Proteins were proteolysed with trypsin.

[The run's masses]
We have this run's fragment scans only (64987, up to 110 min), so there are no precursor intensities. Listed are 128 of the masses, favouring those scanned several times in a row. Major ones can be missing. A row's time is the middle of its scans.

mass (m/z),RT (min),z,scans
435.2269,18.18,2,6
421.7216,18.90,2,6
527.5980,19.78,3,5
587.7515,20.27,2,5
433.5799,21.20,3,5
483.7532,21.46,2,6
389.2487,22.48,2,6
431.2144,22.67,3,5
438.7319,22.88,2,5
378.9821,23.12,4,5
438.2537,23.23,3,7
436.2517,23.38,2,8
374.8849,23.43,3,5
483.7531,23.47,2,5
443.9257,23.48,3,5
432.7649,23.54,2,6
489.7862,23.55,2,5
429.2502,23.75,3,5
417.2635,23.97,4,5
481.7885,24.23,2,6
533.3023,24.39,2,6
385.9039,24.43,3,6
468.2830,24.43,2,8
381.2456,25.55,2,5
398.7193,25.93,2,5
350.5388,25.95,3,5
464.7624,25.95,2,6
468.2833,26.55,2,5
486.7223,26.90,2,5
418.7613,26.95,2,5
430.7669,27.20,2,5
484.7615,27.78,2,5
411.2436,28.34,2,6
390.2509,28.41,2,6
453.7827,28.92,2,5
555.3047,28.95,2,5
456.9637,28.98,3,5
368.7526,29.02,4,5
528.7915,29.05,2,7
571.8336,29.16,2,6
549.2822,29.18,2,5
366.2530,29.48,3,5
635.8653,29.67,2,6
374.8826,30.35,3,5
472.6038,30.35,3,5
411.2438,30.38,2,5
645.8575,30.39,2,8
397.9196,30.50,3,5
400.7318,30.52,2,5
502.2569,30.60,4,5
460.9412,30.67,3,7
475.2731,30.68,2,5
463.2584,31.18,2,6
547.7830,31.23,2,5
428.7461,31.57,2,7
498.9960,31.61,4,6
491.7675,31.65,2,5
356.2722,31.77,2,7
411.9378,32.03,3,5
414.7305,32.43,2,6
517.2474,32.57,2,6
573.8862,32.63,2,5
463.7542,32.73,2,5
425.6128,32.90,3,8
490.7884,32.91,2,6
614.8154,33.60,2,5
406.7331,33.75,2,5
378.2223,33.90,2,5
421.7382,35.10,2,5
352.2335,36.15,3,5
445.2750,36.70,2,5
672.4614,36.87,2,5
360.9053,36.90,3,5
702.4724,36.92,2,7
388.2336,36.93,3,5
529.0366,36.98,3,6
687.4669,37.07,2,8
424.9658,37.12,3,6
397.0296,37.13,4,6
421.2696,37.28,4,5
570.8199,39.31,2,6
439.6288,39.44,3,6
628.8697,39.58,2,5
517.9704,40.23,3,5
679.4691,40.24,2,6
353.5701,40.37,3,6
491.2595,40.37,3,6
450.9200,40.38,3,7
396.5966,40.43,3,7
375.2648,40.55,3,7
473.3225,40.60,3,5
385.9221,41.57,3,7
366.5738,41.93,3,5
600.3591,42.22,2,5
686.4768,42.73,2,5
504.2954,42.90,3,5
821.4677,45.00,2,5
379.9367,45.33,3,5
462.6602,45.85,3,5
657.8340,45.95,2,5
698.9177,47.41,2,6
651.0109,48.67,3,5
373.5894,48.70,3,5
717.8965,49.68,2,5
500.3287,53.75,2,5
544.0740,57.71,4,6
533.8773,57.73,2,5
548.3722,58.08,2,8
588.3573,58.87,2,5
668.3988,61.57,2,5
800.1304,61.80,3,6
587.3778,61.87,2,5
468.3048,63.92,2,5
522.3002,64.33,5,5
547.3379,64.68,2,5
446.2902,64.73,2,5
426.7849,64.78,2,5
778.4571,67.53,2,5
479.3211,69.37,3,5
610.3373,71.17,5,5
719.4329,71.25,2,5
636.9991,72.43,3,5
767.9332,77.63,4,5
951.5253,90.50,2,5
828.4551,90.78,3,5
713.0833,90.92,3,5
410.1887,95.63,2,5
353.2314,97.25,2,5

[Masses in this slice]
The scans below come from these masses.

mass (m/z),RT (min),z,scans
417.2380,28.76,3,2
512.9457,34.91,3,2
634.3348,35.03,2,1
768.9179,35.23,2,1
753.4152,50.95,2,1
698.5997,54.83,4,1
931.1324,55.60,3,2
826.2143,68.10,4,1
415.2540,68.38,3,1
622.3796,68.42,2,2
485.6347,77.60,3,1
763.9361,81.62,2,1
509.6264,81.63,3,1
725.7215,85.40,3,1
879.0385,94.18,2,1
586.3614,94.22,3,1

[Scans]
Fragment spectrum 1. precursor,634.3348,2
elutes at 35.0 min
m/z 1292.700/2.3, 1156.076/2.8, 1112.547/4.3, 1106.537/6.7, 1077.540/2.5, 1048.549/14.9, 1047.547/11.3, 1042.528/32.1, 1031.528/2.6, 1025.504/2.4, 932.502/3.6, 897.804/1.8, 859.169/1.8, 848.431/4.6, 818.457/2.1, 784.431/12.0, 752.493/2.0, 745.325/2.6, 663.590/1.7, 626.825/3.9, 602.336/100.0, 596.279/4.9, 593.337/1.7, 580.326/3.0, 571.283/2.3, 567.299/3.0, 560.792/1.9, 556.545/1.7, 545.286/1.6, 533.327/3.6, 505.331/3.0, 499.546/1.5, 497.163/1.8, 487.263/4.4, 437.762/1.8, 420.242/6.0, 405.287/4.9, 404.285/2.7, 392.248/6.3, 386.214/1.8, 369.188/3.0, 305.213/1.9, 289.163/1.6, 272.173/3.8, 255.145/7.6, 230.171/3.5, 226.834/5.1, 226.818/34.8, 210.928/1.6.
Putative peptide: [TMTpro]-DLM[Oxidation]TTNPR
Match confidence: good
Peak annotations:
272.173 → y2
386.214 → y3
487.263 → y4
848.431 → y7
420.242 → b1
533.327 → b2
255.145 → y2-17
369.188 → y3-17
571.283 → y5-17
784.431 → y7-64
818.457 → b5-64
932.502 → b6-64
392.248 → a1
505.331 → a2
602.336 → parent-64^2
305.213 → tag ion

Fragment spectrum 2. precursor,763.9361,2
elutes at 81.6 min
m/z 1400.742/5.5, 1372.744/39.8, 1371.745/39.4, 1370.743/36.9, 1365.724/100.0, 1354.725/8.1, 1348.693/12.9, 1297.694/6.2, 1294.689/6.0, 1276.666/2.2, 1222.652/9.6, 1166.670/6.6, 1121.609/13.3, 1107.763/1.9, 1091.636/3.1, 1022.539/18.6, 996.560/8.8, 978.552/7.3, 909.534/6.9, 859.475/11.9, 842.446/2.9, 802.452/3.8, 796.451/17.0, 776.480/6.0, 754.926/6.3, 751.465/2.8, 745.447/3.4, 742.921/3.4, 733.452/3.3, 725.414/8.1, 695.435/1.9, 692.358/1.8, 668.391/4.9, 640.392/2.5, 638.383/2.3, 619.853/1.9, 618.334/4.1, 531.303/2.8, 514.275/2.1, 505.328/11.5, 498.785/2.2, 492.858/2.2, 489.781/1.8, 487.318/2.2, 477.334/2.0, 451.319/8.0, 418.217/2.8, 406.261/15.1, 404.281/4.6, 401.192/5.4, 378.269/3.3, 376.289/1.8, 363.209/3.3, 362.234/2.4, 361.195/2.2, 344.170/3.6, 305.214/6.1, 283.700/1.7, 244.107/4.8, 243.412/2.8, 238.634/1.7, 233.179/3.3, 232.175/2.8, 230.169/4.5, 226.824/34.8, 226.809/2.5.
Putative peptide: [TMTpro]-TVYGALSLGWR
Match confidence: firm
Peak annotations:
361.195 → y2
418.217 → y3
531.303 → y4
618.334 → y5
802.452 → y7
859.475 → y8
1022.539 → y9
1121.609 → y10
406.261 → b1
505.328 → b2
668.391 → b3
725.414 → b4
796.451 → b5
909.534 → b6
996.560 → b7
1166.670 → b9
344.170 → y2-17
401.192 → y3-17
514.275 → y4-17
842.446 → y8-17
487.318 → b2-18
978.552 → b7-18
1091.636 → b8-18
378.269 → a1
477.334 → a2
640.392 → a3
754.926 → parent-18^2
305.214 → tag ion

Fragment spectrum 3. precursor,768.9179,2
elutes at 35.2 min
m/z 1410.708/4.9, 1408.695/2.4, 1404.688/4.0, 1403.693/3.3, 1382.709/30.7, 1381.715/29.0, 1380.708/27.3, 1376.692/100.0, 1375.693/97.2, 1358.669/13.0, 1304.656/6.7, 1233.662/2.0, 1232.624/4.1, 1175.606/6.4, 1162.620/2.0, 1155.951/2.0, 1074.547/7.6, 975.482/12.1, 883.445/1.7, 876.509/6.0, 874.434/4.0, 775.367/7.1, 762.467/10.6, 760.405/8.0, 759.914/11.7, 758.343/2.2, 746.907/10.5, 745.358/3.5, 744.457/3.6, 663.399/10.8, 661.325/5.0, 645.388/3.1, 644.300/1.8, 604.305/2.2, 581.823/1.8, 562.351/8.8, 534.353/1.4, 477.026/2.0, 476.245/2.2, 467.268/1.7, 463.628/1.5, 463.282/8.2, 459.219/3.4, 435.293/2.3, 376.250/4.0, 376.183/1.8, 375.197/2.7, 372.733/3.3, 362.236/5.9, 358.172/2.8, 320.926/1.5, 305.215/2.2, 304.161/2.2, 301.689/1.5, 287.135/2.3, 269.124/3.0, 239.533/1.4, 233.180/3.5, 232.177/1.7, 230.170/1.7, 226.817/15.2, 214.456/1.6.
Putative peptide: [TMTpro]-GTVTVNGQTAER
Match confidence: firm
Peak annotations:
304.161 → y2
375.197 → y3
476.245 → y4
604.305 → y5
661.325 → y6
775.367 → y7
874.434 → y8
975.482 → y9
1074.547 → y10
1175.606 → y11
362.236 → b1
463.282 → b2
562.351 → b3
663.399 → b4
762.467 → b5
876.509 → b6
1233.662 → b10
287.135 → y2-17
358.172 → y3-17
459.219 → y4-17
644.300 → y6-17
758.343 → y7-17
645.388 → b4-18
744.457 → b5-18
534.353 → a3
759.914 → parent-18^2
760.405 → parent-17^2
305.215 → tag ion

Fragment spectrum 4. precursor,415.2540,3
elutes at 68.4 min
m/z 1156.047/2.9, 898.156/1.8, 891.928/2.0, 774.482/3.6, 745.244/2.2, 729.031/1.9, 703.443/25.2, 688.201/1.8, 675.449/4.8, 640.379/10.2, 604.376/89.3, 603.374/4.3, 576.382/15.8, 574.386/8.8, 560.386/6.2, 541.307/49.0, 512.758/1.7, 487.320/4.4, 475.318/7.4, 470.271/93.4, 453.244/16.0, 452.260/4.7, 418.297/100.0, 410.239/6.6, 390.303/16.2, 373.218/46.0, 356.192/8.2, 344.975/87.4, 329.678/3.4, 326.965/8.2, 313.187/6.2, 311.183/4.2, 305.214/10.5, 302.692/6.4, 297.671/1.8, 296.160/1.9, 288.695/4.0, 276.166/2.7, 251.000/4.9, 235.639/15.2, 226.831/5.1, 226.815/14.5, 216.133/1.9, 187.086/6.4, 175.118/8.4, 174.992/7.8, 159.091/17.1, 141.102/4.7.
Putative peptide: [TMTpro]-LWVAPPTR
Match confidence: firm
Peak annotations:
175.118 → y1
276.166 → y2
373.218 → y3
470.271 → y4
235.639 → y4^2
541.307 → y5
640.379 → y6
418.297 → b1
604.376 → b2
703.443 → b3
774.482 → b4
356.192 → y3-17
452.260 → y4-18
453.244 → y4-17
390.303 → a1
576.382 → a2
675.449 → a3
296.160 → int. PPT
159.091 → imm. W
305.214 → tag ion

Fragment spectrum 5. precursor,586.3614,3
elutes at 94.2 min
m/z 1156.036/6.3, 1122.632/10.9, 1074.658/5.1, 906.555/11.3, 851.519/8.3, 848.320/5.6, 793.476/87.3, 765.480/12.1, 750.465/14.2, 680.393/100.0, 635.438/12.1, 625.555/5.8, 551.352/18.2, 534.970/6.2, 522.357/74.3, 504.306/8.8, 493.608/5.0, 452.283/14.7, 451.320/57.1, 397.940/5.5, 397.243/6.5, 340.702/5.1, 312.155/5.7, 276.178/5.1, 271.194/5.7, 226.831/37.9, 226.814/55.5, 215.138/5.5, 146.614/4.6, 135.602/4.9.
Putative peptide: [TMTpro]-FVELLTDLAK[TMTpro]
Match confidence: firm
Peak annotations:
451.320 → y1
522.357 → y2
635.438 → y3
750.465 → y4
851.519 → y5
452.283 → b1
551.352 → b2
680.393 → b3
793.476 → b4
906.555 → b5
1122.632 → b7
765.480 → a4
215.138 → int. LT

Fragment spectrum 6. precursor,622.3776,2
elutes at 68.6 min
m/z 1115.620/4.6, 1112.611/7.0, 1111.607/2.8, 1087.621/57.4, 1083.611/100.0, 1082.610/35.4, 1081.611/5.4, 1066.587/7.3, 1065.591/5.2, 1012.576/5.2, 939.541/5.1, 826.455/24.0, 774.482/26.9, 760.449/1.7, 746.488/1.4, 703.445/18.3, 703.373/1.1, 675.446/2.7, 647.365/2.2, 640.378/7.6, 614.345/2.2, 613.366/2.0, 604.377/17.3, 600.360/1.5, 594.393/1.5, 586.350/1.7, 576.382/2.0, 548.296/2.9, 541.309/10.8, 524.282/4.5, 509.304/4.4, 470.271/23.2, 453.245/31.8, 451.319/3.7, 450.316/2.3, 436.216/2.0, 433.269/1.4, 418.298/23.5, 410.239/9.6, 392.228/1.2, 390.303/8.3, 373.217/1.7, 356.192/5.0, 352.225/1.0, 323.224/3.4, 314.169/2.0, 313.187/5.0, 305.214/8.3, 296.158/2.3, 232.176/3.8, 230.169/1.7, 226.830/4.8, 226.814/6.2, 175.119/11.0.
The same neutral mass as scan 4, in a different charge state and at about the same time. The peaks in common include scan 4's b2, b3, b4, y1, y3, y4, y5 and y6.
Putative peptide: [TMTpro]-LWVAPPTR
Match confidence: firm
Peak annotations:
175.119 → y1
373.217 → y3
470.271 → y4
541.309 → y5
640.378 → y6
826.455 → y7
418.298 → b1
604.377 → b2
703.445 → b3
774.482 → b4
356.192 → y3-17
453.245 → y4-17
524.282 → y5-17
390.303 → a1
576.382 → a2
675.446 → a3
746.488 → a4
613.366 → parent-18^2
296.158 → int. PPT
305.214 → tag ion

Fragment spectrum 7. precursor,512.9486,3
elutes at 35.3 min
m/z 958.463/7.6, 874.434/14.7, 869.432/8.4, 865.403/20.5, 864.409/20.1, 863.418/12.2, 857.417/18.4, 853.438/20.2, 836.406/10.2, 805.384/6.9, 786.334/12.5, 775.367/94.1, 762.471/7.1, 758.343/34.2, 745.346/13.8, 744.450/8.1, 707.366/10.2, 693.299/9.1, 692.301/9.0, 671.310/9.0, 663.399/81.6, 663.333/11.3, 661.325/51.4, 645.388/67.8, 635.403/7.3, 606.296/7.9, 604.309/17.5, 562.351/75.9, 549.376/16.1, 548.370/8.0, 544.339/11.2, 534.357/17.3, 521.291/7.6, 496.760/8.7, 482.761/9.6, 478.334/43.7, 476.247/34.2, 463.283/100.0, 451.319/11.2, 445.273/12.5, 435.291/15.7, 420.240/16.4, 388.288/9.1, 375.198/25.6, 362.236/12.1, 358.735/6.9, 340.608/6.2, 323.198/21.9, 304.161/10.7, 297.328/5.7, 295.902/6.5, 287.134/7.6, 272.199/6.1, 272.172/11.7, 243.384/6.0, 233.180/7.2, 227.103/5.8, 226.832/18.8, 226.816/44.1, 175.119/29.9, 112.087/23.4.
The same neutral mass as scan 3, in a different charge state and at about the same time. The peaks in common include scan 3's b5, y2, y3, y4, y5, y6, y7 and y8.
Putative peptide: [TMTpro]-GTVTVNGQTAER
Match confidence: firm
Peak annotations:
175.119 → y1
304.161 → y2
375.198 → y3
476.247 → y4
604.309 → y5
661.325 → y6
775.367 → y7
874.434 → y8
362.236 → b1
463.283 → b2
562.351 → b3
663.399 → b4
762.471 → b5
287.134 → y2-17
758.343 → y7-17
857.417 → y8-17
958.463 → y9-17
445.273 → b2-18
544.339 → b3-18
645.388 → b4-18
744.450 → b5-18
435.291 → a2
534.357 → a3
635.403 → a4
112.087 → imm. R-17

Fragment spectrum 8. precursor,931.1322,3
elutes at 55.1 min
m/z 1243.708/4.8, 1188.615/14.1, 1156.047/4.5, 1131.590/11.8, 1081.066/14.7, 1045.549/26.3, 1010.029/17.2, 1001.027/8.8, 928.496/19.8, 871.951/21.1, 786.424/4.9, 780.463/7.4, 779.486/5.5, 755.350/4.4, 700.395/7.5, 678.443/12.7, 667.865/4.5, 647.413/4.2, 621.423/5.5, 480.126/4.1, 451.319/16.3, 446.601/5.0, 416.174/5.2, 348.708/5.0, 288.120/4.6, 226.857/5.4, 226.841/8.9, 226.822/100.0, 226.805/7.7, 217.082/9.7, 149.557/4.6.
Putative peptide: TDAQNTAAYIGNGDRAETYTGGLK[TMTpro]
Match confidence: firm
Peak annotations:
451.319 → y1
621.423 → y3
678.443 → y4
779.486 → y5
1243.708 → y9
700.395 → y10^2
786.424 → y12^2
871.951 → y14^2
928.496 → y15^2
1010.029 → y16^2
1045.549 → y17^2
1081.066 → y18^2
1131.590 → y19^2
1188.615 → y20^2
217.082 → b2
288.120 → b3
416.174 → b4
1001.027 → y16-18^2

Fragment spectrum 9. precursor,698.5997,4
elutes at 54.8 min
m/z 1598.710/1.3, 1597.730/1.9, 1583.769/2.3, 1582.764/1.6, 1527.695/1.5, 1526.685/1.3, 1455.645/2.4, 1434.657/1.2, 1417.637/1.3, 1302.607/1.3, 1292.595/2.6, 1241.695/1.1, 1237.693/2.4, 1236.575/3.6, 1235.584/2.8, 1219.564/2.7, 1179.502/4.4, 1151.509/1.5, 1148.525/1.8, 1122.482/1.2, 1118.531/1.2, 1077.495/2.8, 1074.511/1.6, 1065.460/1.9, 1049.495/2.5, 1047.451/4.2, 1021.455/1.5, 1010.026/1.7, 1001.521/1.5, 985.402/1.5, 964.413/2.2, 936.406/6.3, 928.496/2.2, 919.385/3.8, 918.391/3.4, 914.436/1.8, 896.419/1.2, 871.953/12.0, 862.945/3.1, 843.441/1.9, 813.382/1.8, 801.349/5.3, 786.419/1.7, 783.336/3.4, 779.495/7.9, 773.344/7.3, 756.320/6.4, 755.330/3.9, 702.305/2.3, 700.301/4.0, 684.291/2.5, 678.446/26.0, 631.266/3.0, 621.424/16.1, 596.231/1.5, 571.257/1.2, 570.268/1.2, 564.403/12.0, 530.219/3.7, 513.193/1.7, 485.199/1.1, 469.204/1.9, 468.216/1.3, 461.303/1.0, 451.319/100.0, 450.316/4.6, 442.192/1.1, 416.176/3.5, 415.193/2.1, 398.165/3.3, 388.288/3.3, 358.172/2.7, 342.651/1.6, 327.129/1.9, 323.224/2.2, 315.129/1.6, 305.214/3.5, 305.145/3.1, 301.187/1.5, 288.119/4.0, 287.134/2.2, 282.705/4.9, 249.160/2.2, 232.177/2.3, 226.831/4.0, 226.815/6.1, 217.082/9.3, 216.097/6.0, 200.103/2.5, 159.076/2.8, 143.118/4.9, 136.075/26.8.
The same neutral mass as scan 8, in a different charge state and at about the same time. Recurring here: scan 8's y1, y3, y4, y5, y12^2, y14^2, y15^2 and y16^2.
Putative peptide: TDAQNTAAYIGNGDRAETYTGGLK[TMTpro]
Match confidence: firm
Peak annotations:
451.319 → y1
564.403 → y2
282.705 → y2^2
621.424 → y3
678.446 → y4
779.495 → y5
786.419 → y12^2
843.441 → y13^2
871.953 → y14^2
928.496 → y15^2
1010.026 → y16^2
217.082 → b2
288.119 → b3
416.176 → b4
530.219 → b5
631.266 → b6
702.305 → b7
773.344 → b8
936.406 → b9
1049.495 → b10
862.945 → y14-18^2
1001.521 → y16-17^2
398.165 → b4-18
513.193 → b5-17
684.291 → b7-18
755.330 → b8-18
756.320 → b8-17
918.391 → b9-18
919.385 → b9-17
159.076 → int. TG
200.103 → int. AQ
216.097 → int. NT
287.134 → int. NTA
315.129 → int. DAQ
358.172 → int. NTAA
415.193 → int. AQNT
136.075 → imm. Y
305.214 → tag ion

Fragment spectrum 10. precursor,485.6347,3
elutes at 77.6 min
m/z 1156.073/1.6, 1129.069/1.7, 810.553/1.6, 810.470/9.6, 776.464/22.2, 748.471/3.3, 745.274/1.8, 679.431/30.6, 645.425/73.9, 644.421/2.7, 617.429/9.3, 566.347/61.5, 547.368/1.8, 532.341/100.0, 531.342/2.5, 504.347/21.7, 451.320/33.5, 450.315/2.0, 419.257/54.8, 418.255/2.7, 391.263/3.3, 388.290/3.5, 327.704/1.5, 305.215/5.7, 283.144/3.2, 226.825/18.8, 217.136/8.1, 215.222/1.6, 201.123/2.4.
Putative peptide: [TMTpro]-NLLMLDK[TMTpro]
Match confidence: firm
Peak annotations:
451.320 → y1
566.347 → y2
679.431 → y3
810.470 → y4
419.257 → b1
532.341 → b2
645.425 → b3
776.464 → b4
391.263 → a1
504.347 → a2
617.429 → a3
748.471 → a4
305.215 → tag ion

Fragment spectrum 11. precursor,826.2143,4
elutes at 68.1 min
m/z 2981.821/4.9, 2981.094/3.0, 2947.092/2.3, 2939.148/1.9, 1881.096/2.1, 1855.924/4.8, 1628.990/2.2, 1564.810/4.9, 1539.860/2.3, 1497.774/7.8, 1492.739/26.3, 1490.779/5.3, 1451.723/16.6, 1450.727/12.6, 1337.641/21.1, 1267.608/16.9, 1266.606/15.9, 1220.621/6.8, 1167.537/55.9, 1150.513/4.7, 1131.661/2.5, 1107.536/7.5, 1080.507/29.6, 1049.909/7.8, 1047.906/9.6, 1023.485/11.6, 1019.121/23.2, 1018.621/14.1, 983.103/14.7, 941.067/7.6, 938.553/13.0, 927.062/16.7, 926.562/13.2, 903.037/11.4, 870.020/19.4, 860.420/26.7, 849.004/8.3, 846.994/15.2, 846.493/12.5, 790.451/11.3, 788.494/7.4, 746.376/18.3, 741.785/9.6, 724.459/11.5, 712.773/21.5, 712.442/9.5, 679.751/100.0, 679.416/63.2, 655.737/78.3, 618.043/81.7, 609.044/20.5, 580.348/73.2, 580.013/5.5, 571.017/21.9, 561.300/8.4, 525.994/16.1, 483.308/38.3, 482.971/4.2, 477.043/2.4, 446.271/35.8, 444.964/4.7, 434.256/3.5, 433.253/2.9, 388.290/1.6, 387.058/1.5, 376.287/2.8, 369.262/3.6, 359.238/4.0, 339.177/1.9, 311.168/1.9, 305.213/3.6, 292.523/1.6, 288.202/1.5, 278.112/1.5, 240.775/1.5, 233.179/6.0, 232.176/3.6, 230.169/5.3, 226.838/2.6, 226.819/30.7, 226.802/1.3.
Putative peptide: [TMTpro]-K[TMTpro]YK[TMTpro]DQYILAVSGYNANDSAIR
Match confidence: firm
Peak annotations:
288.202 → y2
359.238 → y3
446.271 → y4
561.300 → y5
746.376 → y7
860.420 → y8
1023.485 → y9
1080.507 → y10
1167.537 → y11
1266.606 → y12
1337.641 → y13
1450.727 → y14
369.262 → b1^2
444.964 → b3^3
724.459 → b4^2
483.308 → b4^3
788.494 → b5^2
525.994 → b5^3
870.020 → b6^2
580.348 → b6^3
926.562 → b7^2
618.043 → b7^3
983.103 → b8^2
655.737 → b8^3
1018.621 → b9^2
679.416 → b9^3
712.442 → b10^3
1150.513 → y11-17
1131.661 → b12-17^2
278.112 → int. YN
305.213 → tag ion
679.751 → b9^3 iso1
712.773 → b10^3 iso1
927.062 → b7^2 iso1
1019.121 → b9^2 iso1
1267.608 → y12 iso1
1451.723 → y14 iso1

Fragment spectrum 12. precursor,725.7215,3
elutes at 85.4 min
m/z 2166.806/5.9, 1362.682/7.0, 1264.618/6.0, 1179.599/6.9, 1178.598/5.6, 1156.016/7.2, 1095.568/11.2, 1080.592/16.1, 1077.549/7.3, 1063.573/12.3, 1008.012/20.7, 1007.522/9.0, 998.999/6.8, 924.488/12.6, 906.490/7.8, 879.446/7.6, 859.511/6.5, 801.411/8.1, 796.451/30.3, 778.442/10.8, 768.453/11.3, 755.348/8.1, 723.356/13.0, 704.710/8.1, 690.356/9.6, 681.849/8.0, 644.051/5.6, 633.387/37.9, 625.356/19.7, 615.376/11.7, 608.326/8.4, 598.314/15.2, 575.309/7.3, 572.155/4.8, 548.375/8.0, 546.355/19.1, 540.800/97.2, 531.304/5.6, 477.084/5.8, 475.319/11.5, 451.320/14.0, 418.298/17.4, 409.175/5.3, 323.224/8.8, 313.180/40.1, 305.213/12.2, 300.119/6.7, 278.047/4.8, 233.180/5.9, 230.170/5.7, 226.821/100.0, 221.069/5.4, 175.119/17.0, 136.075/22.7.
Putative peptide: [TMTpro]-LGASYPSN[Deamidated]GGIIDFFRR
Match confidence: firm
Peak annotations:
175.119 → y1
625.356 → y4
313.180 → y4^2
1080.592 → y9
540.800 → y9^2
598.314 → y10^2
690.356 → y12^2
418.298 → b1
475.319 → b2
546.355 → b3
633.387 → b4
796.451 → b5
1095.568 → b8
608.326 → y4-17
723.356 → y5-17
1063.573 → y9-17
1178.598 → y10-17
1362.682 → y12-17
681.849 → y12-17^2
615.376 → b4-18
778.442 → b5-18
1077.549 → b8-18
768.453 → a5
300.119 → int. PSN[Deamidated]
136.075 → imm. Y
305.213 → tag ion
1179.599 → y10-17 iso1

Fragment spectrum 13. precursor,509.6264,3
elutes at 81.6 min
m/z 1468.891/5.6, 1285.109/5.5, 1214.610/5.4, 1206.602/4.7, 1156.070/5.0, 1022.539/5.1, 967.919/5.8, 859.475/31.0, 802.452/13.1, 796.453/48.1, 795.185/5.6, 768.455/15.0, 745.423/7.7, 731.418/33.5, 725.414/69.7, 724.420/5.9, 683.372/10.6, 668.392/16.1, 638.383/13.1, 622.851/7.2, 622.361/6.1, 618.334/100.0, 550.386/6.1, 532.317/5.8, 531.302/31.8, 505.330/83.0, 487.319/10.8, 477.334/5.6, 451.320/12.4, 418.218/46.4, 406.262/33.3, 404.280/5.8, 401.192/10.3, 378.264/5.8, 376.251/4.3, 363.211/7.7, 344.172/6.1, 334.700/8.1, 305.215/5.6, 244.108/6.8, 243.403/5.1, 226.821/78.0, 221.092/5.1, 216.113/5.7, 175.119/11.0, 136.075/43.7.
The same neutral mass as scan 2, at another charge and at about the same time. Recurring here: scan 2's b4, b5, y3, y4, y5, y7, y8 and y9.
Putative peptide: [TMTpro]-TVYGALSLGWR
Match confidence: firm
Peak annotations:
175.119 → y1
418.218 → y3
531.302 → y4
618.334 → y5
731.418 → y6
802.452 → y7
859.475 → y8
1022.539 → y9
406.262 → b1
505.330 → b2
668.392 → b3
725.414 → b4
796.453 → b5
344.172 → y2-17
401.192 → y3-17
487.319 → b2-18
378.264 → a1
477.334 → a2
768.455 → a5
216.113 → int. GW-28
221.092 → int. YG
244.108 → int. GW
136.075 → imm. Y
305.215 → tag ion

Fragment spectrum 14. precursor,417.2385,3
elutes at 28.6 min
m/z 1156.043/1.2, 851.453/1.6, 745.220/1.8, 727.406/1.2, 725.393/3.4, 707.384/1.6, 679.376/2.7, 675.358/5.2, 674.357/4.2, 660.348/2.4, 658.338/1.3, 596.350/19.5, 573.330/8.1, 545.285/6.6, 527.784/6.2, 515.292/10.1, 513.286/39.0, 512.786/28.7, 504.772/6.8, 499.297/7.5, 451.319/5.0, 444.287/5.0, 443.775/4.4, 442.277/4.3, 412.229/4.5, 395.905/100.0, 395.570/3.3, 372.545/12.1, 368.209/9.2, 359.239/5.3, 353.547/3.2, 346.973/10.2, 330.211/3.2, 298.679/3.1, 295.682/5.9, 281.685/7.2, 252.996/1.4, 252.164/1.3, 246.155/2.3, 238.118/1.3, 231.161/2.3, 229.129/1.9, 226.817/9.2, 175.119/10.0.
Putative peptide: [TMTpro]-REPGM[Oxidation]LAR
Match confidence: good
Peak annotations:
175.119 → y1
246.155 → y2
359.239 → y3
660.348 → y6
231.161 → b1^2
295.682 → b2^2
229.129 → y2-17
442.277 → y4-64
499.297 → y5-64
596.350 → y6-64
725.393 → y7-64
573.330 → b2-17
727.406 → b4-17
395.905 → parent-64^3

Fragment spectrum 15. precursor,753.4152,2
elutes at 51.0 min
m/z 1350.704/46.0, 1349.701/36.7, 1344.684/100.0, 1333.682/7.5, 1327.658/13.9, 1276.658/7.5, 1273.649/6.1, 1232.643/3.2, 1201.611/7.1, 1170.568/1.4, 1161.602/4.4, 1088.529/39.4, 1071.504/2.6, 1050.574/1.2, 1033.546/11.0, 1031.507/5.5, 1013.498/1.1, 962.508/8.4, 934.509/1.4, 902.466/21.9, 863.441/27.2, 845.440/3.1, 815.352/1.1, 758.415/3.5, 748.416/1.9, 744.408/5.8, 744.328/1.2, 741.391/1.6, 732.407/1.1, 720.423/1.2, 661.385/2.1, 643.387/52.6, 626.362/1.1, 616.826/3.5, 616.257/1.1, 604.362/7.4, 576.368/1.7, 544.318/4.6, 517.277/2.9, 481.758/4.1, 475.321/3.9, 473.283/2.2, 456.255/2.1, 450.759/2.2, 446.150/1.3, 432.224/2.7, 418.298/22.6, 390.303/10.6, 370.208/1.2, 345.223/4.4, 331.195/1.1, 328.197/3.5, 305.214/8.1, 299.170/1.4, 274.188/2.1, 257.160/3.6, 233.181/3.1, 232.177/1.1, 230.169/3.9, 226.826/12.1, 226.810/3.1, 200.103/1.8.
Putative peptide: [TMTpro]-IGEGSDVAQAVR
Match confidence: firm
Peak annotations:
274.188 → y2
345.223 → y3
473.283 → y4
544.318 → y5
643.387 → y6
758.415 → y7
845.440 → y8
902.466 → y9
1031.507 → y10
1088.529 → y11
418.298 → b1
475.321 → b2
604.362 → b3
661.385 → b4
748.416 → b5
863.441 → b6
962.508 → b7
1033.546 → b8
1161.602 → b9
1232.643 → b10
257.160 → y2-17
328.197 → y3-17
456.255 → y4-17
626.362 → y6-17
741.391 → y7-17
1013.498 → y10-18
1071.504 → y11-17
390.303 → a1
576.368 → a3
720.423 → a5
934.509 → a7
744.408 → parent-18^2
200.103 → int. AQ
299.170 → int. VAQ
370.208 → int. VAQA
305.214 → tag ion

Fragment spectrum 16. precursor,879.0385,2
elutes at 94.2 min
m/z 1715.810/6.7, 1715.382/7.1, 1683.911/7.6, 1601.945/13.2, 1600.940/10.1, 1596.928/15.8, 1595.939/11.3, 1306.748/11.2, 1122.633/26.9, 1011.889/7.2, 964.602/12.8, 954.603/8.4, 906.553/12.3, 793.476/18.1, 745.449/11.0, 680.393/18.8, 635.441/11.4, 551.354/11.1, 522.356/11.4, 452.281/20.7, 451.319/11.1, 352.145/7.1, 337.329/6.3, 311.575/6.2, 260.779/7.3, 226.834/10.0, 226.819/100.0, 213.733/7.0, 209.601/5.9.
Same neutral mass as scan 5, at another charge and at about the same time. Shared peaks include that scan's b2, b3, b4, b5, b7, y1, y2 and y3.
Putative peptide: [TMTpro]-FVELLTDLAK[TMTpro]
Match confidence: firm
Peak annotations:
451.319 → y1
522.356 → y2
635.441 → y3
964.602 → y6
452.281 → b1
551.354 → b2
680.393 → b3
793.476 → b4
906.553 → b5
1122.633 → b7
1306.748 → b9

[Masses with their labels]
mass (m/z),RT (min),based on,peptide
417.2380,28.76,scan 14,[TMTpro]-REPGM[Oxidation]LAR
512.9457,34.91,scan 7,[TMTpro]-GTVTVNGQTAER
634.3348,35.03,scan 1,[TMTpro]-DLM[Oxidation]TTNPR
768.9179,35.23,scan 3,[TMTpro]-GTVTVNGQTAER
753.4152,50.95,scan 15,[TMTpro]-IGEGSDVAQAVR
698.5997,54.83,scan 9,TDAQNTAAYIGNGDRAETYTGGLK[TMTpro]
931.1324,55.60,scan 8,TDAQNTAAYIGNGDRAETYTGGLK[TMTpro]
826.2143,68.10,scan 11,[TMTpro]-K[TMTpro]YK[TMTpro]DQYILAVSGYNANDSAIR
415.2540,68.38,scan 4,[TMTpro]-LWVAPPTR
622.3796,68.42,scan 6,[TMTpro]-LWVAPPTR
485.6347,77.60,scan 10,[TMTpro]-NLLMLDK[TMTpro]
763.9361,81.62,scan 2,[TMTpro]-TVYGALSLGWR
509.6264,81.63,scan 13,[TMTpro]-TVYGALSLGWR
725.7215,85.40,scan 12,[TMTpro]-LGASYPSN[Deamidated]GGIIDFFRR
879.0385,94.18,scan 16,[TMTpro]-FVELLTDLAK[TMTpro]
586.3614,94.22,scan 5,[TMTpro]-FVELLTDLAK[TMTpro]